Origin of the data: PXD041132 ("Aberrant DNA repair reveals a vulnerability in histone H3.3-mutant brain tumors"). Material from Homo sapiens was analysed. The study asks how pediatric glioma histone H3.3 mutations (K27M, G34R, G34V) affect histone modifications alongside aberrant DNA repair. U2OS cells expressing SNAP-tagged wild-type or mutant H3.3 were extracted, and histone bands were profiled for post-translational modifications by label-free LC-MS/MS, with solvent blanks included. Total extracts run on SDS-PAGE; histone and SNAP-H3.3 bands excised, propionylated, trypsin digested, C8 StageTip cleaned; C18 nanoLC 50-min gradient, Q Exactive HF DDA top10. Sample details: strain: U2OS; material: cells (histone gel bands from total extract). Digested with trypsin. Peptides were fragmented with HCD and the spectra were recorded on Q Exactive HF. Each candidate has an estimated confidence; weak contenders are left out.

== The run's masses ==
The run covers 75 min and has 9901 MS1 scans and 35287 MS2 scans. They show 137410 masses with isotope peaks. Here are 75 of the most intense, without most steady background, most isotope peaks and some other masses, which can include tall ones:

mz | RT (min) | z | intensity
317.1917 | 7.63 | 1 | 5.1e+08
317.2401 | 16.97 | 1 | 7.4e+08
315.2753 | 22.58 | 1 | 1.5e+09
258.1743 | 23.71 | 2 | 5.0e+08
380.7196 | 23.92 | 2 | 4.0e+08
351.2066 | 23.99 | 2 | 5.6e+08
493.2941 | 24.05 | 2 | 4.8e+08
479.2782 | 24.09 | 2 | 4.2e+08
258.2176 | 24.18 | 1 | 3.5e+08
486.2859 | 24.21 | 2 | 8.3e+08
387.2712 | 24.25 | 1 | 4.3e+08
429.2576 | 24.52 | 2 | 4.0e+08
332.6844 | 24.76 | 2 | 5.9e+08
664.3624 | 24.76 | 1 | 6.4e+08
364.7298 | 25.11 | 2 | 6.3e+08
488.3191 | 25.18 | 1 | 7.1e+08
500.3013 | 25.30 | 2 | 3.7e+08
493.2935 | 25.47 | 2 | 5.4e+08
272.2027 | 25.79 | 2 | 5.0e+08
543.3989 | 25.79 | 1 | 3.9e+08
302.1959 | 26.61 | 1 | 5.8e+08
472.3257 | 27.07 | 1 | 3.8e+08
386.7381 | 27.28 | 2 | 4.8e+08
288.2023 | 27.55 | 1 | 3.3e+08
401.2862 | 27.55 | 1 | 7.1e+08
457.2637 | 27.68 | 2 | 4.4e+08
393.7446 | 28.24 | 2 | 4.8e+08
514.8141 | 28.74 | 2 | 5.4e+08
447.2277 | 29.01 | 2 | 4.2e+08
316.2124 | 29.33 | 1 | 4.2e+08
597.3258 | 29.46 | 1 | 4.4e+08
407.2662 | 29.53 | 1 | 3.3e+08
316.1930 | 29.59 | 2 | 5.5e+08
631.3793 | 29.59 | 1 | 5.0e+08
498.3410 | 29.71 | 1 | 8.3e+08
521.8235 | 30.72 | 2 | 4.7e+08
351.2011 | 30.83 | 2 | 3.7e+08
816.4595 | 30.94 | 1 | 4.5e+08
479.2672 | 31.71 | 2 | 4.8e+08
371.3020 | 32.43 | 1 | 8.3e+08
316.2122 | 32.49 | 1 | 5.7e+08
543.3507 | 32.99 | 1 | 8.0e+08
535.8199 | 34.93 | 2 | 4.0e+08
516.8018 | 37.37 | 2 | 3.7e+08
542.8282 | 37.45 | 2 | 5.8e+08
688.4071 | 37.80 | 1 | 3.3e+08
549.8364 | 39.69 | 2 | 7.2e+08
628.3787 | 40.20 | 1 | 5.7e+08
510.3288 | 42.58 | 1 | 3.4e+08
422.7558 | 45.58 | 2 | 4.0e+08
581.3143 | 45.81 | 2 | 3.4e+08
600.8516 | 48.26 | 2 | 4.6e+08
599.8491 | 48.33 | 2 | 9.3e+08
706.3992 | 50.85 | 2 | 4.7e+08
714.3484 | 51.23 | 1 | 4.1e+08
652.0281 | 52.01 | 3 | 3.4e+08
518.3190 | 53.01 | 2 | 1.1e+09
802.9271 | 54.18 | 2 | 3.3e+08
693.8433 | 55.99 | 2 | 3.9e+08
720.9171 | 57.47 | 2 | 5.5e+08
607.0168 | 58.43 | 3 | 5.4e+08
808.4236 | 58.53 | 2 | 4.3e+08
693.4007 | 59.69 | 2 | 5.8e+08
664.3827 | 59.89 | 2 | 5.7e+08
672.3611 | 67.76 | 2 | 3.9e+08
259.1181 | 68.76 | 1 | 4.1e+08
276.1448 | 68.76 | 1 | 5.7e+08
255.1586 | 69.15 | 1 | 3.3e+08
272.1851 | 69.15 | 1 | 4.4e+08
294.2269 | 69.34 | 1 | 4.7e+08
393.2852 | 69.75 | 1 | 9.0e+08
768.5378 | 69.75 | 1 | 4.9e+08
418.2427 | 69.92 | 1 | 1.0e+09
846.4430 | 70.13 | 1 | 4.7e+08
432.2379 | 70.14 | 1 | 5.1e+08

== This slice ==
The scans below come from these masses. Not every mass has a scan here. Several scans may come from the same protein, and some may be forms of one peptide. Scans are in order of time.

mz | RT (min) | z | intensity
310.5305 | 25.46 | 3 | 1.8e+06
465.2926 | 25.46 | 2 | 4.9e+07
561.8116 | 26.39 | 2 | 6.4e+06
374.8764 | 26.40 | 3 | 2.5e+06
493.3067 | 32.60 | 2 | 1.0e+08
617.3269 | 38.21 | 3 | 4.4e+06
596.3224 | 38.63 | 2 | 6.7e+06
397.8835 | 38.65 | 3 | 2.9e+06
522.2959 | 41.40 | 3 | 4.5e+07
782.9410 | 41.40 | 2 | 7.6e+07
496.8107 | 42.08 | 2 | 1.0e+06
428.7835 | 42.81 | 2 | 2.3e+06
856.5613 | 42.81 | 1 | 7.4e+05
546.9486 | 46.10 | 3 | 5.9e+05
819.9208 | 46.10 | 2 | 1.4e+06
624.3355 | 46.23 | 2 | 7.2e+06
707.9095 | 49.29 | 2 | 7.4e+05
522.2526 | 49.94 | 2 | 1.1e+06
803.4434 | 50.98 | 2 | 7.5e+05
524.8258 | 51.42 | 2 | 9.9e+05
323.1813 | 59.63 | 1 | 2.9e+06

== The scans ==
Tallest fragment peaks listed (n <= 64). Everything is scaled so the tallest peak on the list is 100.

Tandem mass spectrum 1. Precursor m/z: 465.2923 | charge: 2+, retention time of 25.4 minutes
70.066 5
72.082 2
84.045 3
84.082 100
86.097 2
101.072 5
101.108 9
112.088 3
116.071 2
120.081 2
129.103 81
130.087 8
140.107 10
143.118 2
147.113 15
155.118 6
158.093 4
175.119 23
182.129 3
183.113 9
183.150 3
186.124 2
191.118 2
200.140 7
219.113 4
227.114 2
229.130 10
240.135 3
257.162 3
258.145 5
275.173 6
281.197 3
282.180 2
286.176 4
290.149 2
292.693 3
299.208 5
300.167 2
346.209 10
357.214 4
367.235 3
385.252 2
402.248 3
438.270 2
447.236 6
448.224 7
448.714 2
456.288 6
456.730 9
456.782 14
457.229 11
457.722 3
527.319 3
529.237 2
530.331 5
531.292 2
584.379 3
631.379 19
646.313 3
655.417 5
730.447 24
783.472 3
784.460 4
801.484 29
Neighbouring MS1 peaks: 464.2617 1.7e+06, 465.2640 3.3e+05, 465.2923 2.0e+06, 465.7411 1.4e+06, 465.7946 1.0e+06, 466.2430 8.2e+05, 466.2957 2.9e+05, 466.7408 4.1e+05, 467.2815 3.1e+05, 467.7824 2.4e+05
Fragment ions:
72.082,imm V
84.045,imm Q-NH3
84.082,imm K-NH3
101.072,imm Q
101.108,a1
129.103,y1-H2O
130.087,y1-NH3
147.113,y1
182.129,b2-H2O
183.113,b2-NH3
200.140,b2
257.162,y2-H2O
258.145,y2-NH3
275.173,y2
281.197,b3-H2O
282.180,b3-NH3
292.693,b5 2+
299.208,b3
346.209,y3
357.214,y6-NH3 2+
456.288,p-H2O 2+
456.782,p-NH3 2+
530.331,y4
584.379,b5
631.379,y5
655.417,b6
730.447,y6
783.472,b7
784.460,y7-NH3
801.484,y7
Rank 1: KAVTK(+56.03)AQK
Chance of being right: 90%
Source protein: Histone H2B type 1-D (H2BC5, P58876) (or a close relative)

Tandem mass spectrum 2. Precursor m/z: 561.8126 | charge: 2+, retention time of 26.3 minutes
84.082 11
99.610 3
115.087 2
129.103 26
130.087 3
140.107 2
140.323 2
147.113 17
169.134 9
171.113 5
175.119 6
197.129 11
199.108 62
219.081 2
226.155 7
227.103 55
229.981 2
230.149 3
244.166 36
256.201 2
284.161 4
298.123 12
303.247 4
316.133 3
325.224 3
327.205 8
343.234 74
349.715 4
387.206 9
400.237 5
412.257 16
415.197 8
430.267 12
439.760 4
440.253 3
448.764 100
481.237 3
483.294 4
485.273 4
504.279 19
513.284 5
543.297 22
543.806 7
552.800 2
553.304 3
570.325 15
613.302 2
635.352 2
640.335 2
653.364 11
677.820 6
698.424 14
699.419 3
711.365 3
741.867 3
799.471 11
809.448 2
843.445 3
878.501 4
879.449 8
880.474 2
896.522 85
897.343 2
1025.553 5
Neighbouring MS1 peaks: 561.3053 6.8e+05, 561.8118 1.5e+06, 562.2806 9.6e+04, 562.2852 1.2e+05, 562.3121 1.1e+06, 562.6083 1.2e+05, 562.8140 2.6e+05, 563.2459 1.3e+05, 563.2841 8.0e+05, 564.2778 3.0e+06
Fragment ions:
84.082,imm K-NH3
129.103,y1-H2O
130.087,y1-NH3
147.113,y1
199.108,a2
226.155,y2-H2O
227.103,b2
230.149,TK internal
244.166,y2
327.205,PTK internal
349.715,y7 2+
400.237,y8 2+
412.257,y4
439.760,y9-H2O 2+
440.253,y9-NH3 2+
448.764,y9 2+
483.294,y5
485.273,PTKSA internal
504.279,y10-H2O 2+
513.284,y10 2+
552.800,p-H2O 2+
553.304,b5
570.325,y6
640.335,b6
698.424,y7
711.365,b7
799.471,y8
878.501,y9-H2O
879.449,b9
896.522,y9
1025.553,y10
Rank 1: PEPTKSAPAPK
Chance of being right: 99%
Source protein: Histone H2B type 1-D (H2BC5, P58876)

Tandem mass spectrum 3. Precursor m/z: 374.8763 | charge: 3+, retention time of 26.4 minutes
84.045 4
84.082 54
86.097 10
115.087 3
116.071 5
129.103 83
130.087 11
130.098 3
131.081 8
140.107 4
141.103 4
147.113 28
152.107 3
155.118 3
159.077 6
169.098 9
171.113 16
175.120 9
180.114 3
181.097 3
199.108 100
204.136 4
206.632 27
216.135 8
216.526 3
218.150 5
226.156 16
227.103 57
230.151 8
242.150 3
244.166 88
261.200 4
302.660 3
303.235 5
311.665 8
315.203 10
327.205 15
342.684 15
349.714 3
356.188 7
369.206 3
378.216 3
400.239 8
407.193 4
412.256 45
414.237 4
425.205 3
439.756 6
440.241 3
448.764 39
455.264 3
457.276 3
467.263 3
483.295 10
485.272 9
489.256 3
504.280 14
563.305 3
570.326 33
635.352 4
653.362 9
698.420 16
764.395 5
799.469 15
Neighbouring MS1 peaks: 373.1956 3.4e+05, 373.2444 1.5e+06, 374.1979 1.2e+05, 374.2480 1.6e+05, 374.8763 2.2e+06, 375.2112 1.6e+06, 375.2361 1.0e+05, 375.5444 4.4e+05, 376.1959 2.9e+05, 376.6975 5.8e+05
The same neutral mass as scan 2, at another charge and at about the same time. Recurring here: that scan's y4, y5, y6, y7, y7 2+, y8, y8 2+ and y9 2+.
Fragment ions:
84.045,imm E-H2O
84.082,imm K-NH3
129.103,y1-H2O
130.087,y1-NH3
131.081,SA-CO internal
141.103,AP-CO internal
147.113,y1
159.077,SA internal
169.098,AP internal
199.108,a2
206.632,y4 2+
216.135,KS internal
226.156,y2-H2O
227.103,b2
230.151,TK internal
242.150,y5 2+
244.166,y2
311.665,b6-H2O 2+
315.203,y3
327.205,PTK internal
349.714,y7 2+
356.188,b7 2+
369.206,p-NH3 3+
400.239,y8 2+
407.193,b4-H2O
412.256,y4
414.237,PTKS internal
425.205,b4
439.756,y9-H2O 2+
448.764,y9 2+
483.295,y5
485.272,PTKSA internal
504.280,y10-H2O 2+
570.326,y6
698.420,y7
799.469,y8
Rank 1: PEPTKSAPAPK
Chance of being right: 99%
Source protein: Histone H2B type 1-D (H2BC5, P58876)

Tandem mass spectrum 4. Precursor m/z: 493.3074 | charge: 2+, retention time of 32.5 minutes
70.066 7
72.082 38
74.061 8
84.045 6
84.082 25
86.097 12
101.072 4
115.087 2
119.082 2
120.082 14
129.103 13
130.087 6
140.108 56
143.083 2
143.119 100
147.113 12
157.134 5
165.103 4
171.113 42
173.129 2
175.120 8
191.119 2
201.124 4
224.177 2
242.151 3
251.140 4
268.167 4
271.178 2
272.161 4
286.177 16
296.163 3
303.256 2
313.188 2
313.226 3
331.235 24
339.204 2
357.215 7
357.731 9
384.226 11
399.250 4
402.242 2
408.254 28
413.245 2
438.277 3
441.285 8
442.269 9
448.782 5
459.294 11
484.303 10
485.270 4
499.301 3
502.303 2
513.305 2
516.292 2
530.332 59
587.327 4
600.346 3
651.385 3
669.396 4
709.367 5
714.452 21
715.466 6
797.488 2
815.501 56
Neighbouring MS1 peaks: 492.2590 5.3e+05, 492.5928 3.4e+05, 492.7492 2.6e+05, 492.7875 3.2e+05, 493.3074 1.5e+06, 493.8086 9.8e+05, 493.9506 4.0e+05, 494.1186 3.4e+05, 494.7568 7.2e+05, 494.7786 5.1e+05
Fragment ions:
72.082,imm V
74.061,imm T
84.045,imm Q-NH3
84.082,imm K-NH3
101.072,imm Q
129.103,y1-H2O
130.087,y1-NH3
143.119,a2
147.113,y1
171.113,b2
173.129,VT-CO internal
201.124,VT internal
268.167,TK(+56.03)-H2O internal
272.161,b3
286.177,TK(+56.03) internal
313.188,QK(+56.03) internal
313.226,y2-H2O
331.235,y2
339.204,TK(+56.03)A-H2O internal
357.215,TK(+56.03)A internal
357.731,y5 2+
384.226,K(+56.03)AQ internal
399.250,y6-H2O 2+
408.254,y6 2+
438.277,b4-H2O
441.285,y3-H2O
442.269,y3-NH3
448.782,y7-H2O 2+
459.294,y3
484.303,p-H2O 2+
485.270,TK(+56.03)AQ internal
513.305,y4-NH3
530.332,y4
714.452,y5
797.488,y6-H2O
815.501,y6
Rank 1: AVTK(+56.03)AQK(+56.03)K
Chance of being right: 90%
Source protein: Histone H2B type 1-D (H2BC5, P58876) (or a close relative)

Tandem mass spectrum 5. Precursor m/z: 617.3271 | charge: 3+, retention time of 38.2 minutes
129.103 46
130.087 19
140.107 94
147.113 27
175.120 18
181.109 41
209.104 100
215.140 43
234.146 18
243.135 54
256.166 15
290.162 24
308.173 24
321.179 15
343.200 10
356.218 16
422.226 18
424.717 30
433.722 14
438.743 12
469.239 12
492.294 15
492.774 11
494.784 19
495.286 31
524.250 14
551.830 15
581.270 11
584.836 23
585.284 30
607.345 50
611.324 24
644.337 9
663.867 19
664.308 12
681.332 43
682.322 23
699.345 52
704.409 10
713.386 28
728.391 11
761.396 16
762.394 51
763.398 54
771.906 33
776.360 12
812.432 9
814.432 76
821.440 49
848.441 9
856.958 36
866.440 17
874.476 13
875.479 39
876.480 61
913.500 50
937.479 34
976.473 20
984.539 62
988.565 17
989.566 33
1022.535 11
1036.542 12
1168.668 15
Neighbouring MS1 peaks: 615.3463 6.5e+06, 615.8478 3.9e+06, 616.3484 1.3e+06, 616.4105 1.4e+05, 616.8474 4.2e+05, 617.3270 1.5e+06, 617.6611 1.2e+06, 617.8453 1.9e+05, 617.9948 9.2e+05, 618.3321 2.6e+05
Fragment ions:
129.103,y1-H2O
130.087,y1-NH3
147.113,y1
181.109,a2
209.104,b2
234.146,y2
256.166,K(+56.03)A internal
290.162,b3-H2O
308.173,b3
321.179,y3
343.200,GTK(+56.03) internal
422.226,y4
424.717,b8-H2O 2+
433.722,b8 2+
469.239,b9 2+
492.774,y9 2+
524.250,b5
581.270,b6
584.836,y10 2+
585.284,y5
611.324,p-H2O 3+
663.867,y12 2+
664.308,b7-H2O
682.322,b7
713.386,y6
728.391,y13 2+
763.398,y14-NH3 2+
771.906,y14 2+
812.432,y15-H2O 2+
814.432,y7
821.440,y15 2+
856.958,y16 2+
866.440,b8
913.500,y8
937.479,b9
984.539,y9
1036.542,b10
1168.668,y10
Rank 1: HAVSEGTK(+56.03)AVTKYTSSK
Chance of being right: 90%
Source protein: Histone H2B type 1-D (H2BC5, P58876) (or a close relative)

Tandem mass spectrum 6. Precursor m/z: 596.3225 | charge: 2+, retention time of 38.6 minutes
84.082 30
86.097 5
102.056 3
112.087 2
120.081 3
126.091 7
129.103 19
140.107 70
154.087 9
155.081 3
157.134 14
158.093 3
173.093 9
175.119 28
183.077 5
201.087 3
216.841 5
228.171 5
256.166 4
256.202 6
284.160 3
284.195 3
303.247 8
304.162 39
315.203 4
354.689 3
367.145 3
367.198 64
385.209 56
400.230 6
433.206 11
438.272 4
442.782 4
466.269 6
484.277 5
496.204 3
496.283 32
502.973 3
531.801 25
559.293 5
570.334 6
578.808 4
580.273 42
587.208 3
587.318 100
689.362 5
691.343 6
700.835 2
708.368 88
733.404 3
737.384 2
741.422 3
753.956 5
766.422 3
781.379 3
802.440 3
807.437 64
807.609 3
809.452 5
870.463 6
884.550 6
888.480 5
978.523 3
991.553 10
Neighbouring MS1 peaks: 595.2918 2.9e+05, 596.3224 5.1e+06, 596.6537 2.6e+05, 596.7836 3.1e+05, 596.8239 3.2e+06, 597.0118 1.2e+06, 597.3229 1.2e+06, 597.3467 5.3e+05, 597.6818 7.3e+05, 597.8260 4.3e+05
Fragment ions:
84.082,imm K-NH3
102.056,a1
112.087,imm R-NH3
120.081,imm F
158.093,y1-NH3
173.093,a2
175.119,y1
183.077,b2-H2O
201.087,b2
228.171,VK internal
256.166,AK(+56.03) internal
256.202,K(+56.03)V-CO internal
284.195,K(+56.03)V internal
304.162,y2
354.689,y5 2+
367.198,b3-H2O
385.209,b3
433.206,y3
466.269,b4-H2O
484.277,b4
496.283,y7 2+
531.801,y8 2+
580.273,y4
587.318,p-H2O 2+
691.343,y5-NH3
708.368,y5
807.437,y6
888.480,b7
991.553,y7
Rank 1: EAK(+56.03)VKFEER
Chance of being right: 90%
Source protein: Large ribosomal subunit protein eL27 (RPL27, P61353)

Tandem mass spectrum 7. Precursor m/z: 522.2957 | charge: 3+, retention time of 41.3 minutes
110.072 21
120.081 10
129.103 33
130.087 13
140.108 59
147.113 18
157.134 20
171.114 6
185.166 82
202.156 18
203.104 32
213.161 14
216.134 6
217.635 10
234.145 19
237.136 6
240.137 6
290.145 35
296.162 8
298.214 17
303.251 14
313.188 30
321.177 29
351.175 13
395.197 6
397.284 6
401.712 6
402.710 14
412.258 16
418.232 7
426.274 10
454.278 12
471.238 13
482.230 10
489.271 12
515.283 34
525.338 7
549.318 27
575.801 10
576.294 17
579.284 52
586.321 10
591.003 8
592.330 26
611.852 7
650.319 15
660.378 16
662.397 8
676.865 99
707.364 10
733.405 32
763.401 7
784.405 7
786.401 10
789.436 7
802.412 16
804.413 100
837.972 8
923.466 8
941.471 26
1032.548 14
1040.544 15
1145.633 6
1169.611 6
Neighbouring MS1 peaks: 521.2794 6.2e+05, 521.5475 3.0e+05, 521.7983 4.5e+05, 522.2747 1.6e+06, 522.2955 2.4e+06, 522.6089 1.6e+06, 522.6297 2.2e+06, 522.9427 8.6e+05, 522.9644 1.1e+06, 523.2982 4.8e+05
Fragment ions:
110.072,imm H
129.103,y1-H2O
130.087,y1-NH3
147.113,y1
171.114,GI internal
185.166,a2
213.161,b2
216.134,y2-H2O
217.635,y4 2+
234.145,y2
237.136,y5-H2O 2+
298.214,LK(+56.03) internal
313.188,K(+56.03)Q internal
321.177,y3
397.284,b3
402.710,y8 2+
412.258,K(+56.03)QV internal
426.274,LK(+56.03)Q internal
471.238,y9 2+
489.271,y13 3+
525.338,b4
549.318,K(+56.03)QVH internal
575.801,y11-H2O 2+
576.294,y11-NH3 2+
592.330,y6
676.865,y12 2+
707.364,y7
733.405,y13 2+
786.401,y8-H2O
804.413,y8
923.466,y9-H2O
941.471,y9
1040.544,y10
Rank 1: VLK(+56.03)QVHPDTGISSK
Chance of being right: 90%
Source protein: Histone H2B type 1-D (H2BC5, P58876) (or a close relative)

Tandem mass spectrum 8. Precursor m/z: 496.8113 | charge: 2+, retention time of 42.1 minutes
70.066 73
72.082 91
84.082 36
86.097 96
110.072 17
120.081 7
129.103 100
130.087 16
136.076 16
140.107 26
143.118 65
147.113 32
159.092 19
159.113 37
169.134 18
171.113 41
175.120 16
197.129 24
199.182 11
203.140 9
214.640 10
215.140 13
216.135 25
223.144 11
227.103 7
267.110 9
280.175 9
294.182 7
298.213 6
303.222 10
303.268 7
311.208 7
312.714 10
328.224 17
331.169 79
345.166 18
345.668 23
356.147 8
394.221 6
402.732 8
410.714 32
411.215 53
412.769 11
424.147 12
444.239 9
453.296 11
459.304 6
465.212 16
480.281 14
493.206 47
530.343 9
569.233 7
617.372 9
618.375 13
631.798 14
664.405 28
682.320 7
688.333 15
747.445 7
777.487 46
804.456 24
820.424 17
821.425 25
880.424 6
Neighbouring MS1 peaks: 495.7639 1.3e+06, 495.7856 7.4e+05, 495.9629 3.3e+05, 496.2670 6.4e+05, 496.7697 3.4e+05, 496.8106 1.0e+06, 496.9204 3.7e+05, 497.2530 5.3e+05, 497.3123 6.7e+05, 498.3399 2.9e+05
Fragment ions:
72.082,imm V
84.082,imm K-NH3
86.097,imm L/I
120.081,imm F
129.103,y1-H2O
130.087,y1-NH3
147.113,y1
216.135,b2
311.208,b3-H2O
453.296,y7 2+
480.281,y4
664.405,y5
747.445,b6
777.487,y6
Rank 1: SKIK(+56.03)SFVK
Chance of being right: 90%
Source protein: Large ribosomal subunit protein eL27 (RPL27, P61353)

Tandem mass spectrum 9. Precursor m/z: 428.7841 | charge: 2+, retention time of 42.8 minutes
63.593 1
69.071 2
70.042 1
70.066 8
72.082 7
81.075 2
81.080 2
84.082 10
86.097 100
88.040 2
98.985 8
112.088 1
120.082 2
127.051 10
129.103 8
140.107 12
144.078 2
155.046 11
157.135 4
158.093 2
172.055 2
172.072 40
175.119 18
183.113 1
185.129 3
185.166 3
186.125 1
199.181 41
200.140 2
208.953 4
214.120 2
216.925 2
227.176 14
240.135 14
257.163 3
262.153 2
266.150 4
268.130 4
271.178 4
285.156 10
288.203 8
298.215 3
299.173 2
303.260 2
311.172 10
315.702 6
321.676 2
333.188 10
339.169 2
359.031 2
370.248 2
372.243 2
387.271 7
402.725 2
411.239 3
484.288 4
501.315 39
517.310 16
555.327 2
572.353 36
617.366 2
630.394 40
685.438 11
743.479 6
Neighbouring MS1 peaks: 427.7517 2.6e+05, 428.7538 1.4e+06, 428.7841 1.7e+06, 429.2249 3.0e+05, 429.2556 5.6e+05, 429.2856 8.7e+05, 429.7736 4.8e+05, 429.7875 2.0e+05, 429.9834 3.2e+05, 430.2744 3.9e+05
Fragment ions:
86.097,imm L/I
112.088,imm R-NH3
158.093,y1-NH3
175.119,y1
199.181,a2
227.176,b2
262.153,y2
298.215,b5 2+
315.702,y5 2+
333.188,y3
372.243,y6 2+
517.310,y4
630.394,y5
743.479,y6
Rank 1: IILK(+56.03)ASR
Chance of being right: 90%
Source protein: DNA mismatch repair protein Msh2 (MSH2, P43246)

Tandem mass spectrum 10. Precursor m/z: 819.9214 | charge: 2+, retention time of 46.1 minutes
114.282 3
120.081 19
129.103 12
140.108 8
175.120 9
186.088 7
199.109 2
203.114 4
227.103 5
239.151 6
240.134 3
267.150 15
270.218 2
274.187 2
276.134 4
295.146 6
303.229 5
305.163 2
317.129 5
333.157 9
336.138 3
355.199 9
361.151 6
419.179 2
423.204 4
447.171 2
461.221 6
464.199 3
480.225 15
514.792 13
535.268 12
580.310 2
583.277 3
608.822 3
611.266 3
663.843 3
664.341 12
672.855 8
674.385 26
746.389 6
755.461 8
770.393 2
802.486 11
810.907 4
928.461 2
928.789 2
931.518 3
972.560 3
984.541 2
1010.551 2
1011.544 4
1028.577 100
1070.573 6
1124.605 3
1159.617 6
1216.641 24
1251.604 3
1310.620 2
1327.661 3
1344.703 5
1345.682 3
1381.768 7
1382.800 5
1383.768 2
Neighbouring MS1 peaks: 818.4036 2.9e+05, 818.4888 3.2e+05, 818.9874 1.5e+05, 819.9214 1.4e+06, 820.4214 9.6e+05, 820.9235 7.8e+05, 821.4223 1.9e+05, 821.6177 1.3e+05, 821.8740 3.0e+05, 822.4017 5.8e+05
Fragment ions:
120.081,imm F
175.120,y1
186.088,QG internal
199.109,PT internal
227.103,PE internal
267.150,a2
274.187,y2
276.134,FQ internal
295.146,b2
317.129,QGM internal
333.157,FQG internal
355.199,PEK internal
423.204,b3
464.199,FQGM internal
480.225,b4
514.792,y9 2+
580.310,y10 2+
608.822,y11 2+
611.266,b5
663.843,y12-H2O 2+
664.341,y12-NH3 2+
672.855,y12 2+
674.385,y6
746.389,y13 2+
802.486,y7
810.907,p-H2O 2+
931.518,y8
1011.544,y9-NH3
1028.577,y9
1159.617,y10
1216.641,y11
1327.661,y12-NH3
1344.703,y12
Rank 1: FFQGMPEKPTTTVR
Chance of being right: 99%
Source protein: DNA mismatch repair protein Msh2 (MSH2, P43246)

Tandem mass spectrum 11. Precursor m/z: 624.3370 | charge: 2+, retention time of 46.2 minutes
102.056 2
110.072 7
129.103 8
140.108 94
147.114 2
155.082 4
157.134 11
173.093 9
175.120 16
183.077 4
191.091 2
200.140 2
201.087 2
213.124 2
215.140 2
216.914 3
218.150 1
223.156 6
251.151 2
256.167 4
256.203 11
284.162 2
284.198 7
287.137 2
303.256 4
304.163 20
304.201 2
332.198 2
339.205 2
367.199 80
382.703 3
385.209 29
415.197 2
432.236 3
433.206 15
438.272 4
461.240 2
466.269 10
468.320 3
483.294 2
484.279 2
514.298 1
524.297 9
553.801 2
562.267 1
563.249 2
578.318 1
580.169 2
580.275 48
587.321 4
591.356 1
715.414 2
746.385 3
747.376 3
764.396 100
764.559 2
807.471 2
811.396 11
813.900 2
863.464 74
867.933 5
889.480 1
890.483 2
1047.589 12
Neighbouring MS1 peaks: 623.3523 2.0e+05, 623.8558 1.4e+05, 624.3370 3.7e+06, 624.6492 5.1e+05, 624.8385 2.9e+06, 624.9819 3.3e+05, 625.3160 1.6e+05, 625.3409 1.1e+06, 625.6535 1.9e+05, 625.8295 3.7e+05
Relative to scan 6, this peptide measures about 56.03 Da heavier. Shared peaks include that scan's b2, b3, b4, y1, y2, y3 and y4. Shifted by that mass, divided by the ion's charge: scan 6's y5 to 764.396, y5 2+ to 382.703, y6 to 863.464, y7 to 1047.589, y7 2+ to 524.297.
Fragment ions:
102.056,a1
173.093,a2
175.120,y1
183.077,b2-H2O
201.087,b2
256.167,AK(+56.03) internal
256.203,K(+56.03)V-CO internal
284.198,K(+56.03)V internal
287.137,y2-NH3
304.163,y2
304.201,K(+56.03)F-CO internal
332.198,K(+56.03)F internal
367.199,b3-H2O
382.703,y5 2+
385.209,b3
415.197,y3-H2O
432.236,y6 2+
433.206,y3
461.240,K(+56.03)FE internal
466.269,b4-H2O
468.320,K(+56.03)VK(+56.03) internal
484.279,b4
524.297,y7 2+
562.267,y4-H2O
563.249,y4-NH3
580.275,y4
746.385,y5-H2O
747.376,y5-NH3
764.396,y5
863.464,y6
1047.589,y7
Rank 1: EAK(+56.03)VK(+56.03)FEER
Chance of being right: 90%
Source protein: Large ribosomal subunit protein eL27 (RPL27, P61353)

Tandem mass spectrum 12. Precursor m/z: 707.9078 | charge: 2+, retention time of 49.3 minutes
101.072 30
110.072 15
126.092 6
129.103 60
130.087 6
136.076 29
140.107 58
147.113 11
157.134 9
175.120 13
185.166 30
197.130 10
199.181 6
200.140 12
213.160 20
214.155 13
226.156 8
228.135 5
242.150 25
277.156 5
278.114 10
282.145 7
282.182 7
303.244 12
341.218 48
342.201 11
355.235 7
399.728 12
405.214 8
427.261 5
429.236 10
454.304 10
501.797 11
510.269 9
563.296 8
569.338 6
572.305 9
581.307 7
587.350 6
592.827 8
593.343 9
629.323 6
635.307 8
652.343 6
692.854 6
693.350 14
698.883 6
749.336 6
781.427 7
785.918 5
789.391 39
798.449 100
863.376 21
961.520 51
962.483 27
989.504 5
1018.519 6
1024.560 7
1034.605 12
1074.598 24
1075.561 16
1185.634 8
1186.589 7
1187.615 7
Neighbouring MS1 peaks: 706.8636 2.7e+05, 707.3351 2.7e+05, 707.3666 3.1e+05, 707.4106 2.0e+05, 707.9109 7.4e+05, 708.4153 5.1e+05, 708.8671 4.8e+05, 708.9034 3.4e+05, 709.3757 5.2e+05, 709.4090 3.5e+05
Fragment ions:
101.072,imm Q
129.103,y1-H2O
130.087,y1-NH3
136.076,imm Y
147.113,y1
185.166,a2
200.140,y2-H2O
213.160,b2
341.218,b3
355.235,LQL internal
399.728,y7 2+
405.214,QLY internal
454.304,b4
510.269,PNNK(+56.03) internal
581.307,PNNK(+56.03)A internal
587.350,y5
652.343,PNNK(+56.03)AA internal
781.427,y7-NH3
798.449,y7
961.520,y8
1074.598,y9
1185.634,y10-NH3
Rank 1: VLQLYPNNK(+56.03)AAK
Chance of being right: 90%
Source protein: Peptidyl-prolyl cis-trans isomerase FKBP4 (FKBP4, Q02790)

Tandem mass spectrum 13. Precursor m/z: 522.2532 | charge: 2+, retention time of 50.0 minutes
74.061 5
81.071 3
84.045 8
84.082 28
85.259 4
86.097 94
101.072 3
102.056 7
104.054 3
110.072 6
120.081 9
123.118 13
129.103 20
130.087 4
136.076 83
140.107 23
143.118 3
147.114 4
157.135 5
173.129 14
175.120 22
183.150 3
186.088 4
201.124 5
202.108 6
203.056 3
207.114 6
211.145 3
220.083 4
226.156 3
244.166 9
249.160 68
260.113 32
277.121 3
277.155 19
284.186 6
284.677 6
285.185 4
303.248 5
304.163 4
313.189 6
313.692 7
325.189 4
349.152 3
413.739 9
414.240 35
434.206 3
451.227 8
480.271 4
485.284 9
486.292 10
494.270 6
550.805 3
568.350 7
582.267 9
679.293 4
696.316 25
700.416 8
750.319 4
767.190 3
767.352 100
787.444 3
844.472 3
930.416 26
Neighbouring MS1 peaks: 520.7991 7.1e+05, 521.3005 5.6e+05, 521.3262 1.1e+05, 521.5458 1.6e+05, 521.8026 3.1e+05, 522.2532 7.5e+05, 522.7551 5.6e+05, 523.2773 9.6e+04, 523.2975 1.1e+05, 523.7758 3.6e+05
Fragment ions:
84.045,imm E-H2O
86.097,imm L/I
102.056,imm E
104.054,imm M
120.081,imm F
136.076,imm Y
175.120,y1
186.088,AN internal
249.160,a2
277.121,FE internal
277.155,b2
304.163,y2
349.152,YAN internal
434.206,y3-NH3
451.227,y3
582.267,y4
679.293,y5-NH3
696.316,y5
750.319,y6-NH3
767.352,y6
930.416,y7
Rank 1: LYANMFER
Chance of being right: 99%
Source protein: Peptidyl-prolyl cis-trans isomerase FKBP4 (FKBP4, Q02790)

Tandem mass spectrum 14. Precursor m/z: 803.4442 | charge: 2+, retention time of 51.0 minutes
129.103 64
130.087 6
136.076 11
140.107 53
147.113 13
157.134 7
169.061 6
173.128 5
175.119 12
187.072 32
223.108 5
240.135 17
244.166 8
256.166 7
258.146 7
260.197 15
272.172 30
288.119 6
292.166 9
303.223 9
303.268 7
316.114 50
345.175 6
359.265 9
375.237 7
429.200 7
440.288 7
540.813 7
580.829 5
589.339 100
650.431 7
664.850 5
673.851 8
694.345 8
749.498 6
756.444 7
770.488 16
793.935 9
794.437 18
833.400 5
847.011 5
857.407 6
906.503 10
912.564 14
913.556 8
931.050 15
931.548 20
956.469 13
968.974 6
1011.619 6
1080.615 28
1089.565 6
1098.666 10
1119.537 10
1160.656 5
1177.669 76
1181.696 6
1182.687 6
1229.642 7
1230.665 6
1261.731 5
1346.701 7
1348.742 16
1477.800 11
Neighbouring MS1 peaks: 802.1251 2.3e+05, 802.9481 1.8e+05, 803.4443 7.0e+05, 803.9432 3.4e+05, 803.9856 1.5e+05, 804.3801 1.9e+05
Fragment ions:
129.103,y1-H2O
130.087,y1-NH3
136.076,imm Y
147.113,y1
240.135,b2-H2O
258.146,b2
260.197,y2
345.175,b3
359.265,y3
429.200,b7 2+
650.431,y5
664.850,b11-H2O 2+
673.851,b11 2+
694.345,b6
749.498,y6
794.437,p-H2O 2+
857.407,b7
912.564,y7
956.469,b8
1011.619,y8
1098.666,y9
1119.537,b9
1229.642,b10-H2O
1261.731,y10
1346.701,b11
1348.742,y11
1477.800,y12
Rank 1: KESYSVYVYKVLK
Chance of being right: 90%
Source protein: Histone H2B type 1-D (H2BC5, P58876) (or a close relative)

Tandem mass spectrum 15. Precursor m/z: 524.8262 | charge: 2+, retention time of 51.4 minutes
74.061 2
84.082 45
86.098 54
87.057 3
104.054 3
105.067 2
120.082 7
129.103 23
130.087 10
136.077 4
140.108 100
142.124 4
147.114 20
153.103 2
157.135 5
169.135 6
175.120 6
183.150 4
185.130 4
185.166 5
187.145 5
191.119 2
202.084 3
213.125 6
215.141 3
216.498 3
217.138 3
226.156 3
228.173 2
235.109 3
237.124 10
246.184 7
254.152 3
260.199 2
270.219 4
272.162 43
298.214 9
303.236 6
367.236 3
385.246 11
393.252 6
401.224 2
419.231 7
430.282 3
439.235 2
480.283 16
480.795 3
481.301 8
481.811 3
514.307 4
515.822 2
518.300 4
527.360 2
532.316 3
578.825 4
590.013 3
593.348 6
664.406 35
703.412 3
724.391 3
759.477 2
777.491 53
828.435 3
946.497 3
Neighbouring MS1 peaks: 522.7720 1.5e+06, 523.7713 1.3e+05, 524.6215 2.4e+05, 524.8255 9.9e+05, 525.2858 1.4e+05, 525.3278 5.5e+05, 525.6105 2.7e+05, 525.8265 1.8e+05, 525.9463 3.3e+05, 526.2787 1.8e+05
Against scan 8, this peptide measures about 56.03 Da heavier. Recurring here: that scan's y1, y4, y5 and y6. Moved by the same mass: that scan's b2 to 272.162.
Fragment ions:
84.082,imm K-NH3
86.098,imm L/I
120.082,imm F
129.103,y1-H2O
130.087,y1-NH3
147.114,y1
228.173,y2-H2O
235.109,SF internal
246.184,y2
254.152,b2-H2O
270.219,K(+56.03)I-CO internal
272.162,b2
298.214,K(+56.03)I internal
367.236,b3-H2O
385.246,b3
393.252,y3
419.231,K(+56.03)SF internal
480.283,y4
515.822,p-H2O 2+
518.300,K(+56.03)SFV internal
532.316,IK(+56.03)SF internal
664.406,y5
759.477,y6-H2O
777.491,y6
Rank 1: SK(+56.03)IK(+56.03)SFVK
Chance of being right: 90%
Source protein: Large ribosomal subunit protein eL27 (RPL27, P61353)

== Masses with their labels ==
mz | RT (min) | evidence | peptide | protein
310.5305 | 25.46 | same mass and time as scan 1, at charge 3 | KAVTK(+56.03)AQK | H2BC5 (or a close relative)
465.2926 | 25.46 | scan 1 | KAVTK(+56.03)AQK | H2BC5 (or a close relative)
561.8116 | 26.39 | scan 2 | PEPTKSAPAPK | H2BC5
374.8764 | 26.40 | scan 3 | PEPTKSAPAPK | H2BC5
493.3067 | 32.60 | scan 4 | AVTK(+56.03)AQK(+56.03)K | H2BC5 (or a close relative)
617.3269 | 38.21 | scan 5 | HAVSEGTK(+56.03)AVTKYTSSK | H2BC5 (or a close relative)
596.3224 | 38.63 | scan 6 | EAK(+56.03)VKFEER | RPL27
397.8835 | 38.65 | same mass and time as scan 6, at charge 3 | EAK(+56.03)VKFEER | RPL27
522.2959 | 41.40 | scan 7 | VLK(+56.03)QVHPDTGISSK | H2BC5 (or a close relative)
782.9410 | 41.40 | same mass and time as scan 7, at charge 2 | VLK(+56.03)QVHPDTGISSK | H2BC5 (or a close relative)
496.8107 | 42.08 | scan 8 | SKIK(+56.03)SFVK | RPL27
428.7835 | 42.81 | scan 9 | IILK(+56.03)ASR | MSH2
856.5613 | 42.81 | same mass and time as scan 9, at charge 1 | IILK(+56.03)ASR | MSH2
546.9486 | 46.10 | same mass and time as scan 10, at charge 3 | FFQGMPEKPTTTVR | MSH2
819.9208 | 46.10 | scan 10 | FFQGMPEKPTTTVR | MSH2
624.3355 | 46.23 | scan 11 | EAK(+56.03)VK(+56.03)FEER | RPL27
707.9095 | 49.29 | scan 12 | VLQLYPNNK(+56.03)AAK | FKBP4
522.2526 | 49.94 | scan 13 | LYANMFER | FKBP4
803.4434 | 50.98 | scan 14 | KESYSVYVYKVLK | H2BC5 (or a close relative)
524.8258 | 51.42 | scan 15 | SK(+56.03)IK(+56.03)SFVK | RPL27
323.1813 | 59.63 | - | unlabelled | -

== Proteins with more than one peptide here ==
- Scans 1, 2, 3, 4, 5, 7 and 14: 6 peptides of Histone H2B type 1-D (H2BC5, P58876). These scans cover residues 2-12, 17-25, 35-58 and 110-126 of its 126 residues. 5 of the peptides could also come from a close relative.
- Scans 6, 8, 11 and 15: 2 peptides of Large ribosomal subunit protein eL27 (RPL27, P61353). These scans cover residues 66-73 and 113-121 of its 136 residues.
- Scans 9 and 10: 2 peptides of DNA mismatch repair protein Msh2 (MSH2, P43246). These scans cover residues 22-35 and 632-638 of its 934 residues.
- Scans 12 and 13: 2 peptides of Peptidyl-prolyl cis-trans isomerase FKBP4 (FKBP4, Q02790). These scans cover residues 379-390 and 410-417 of its 459 residues.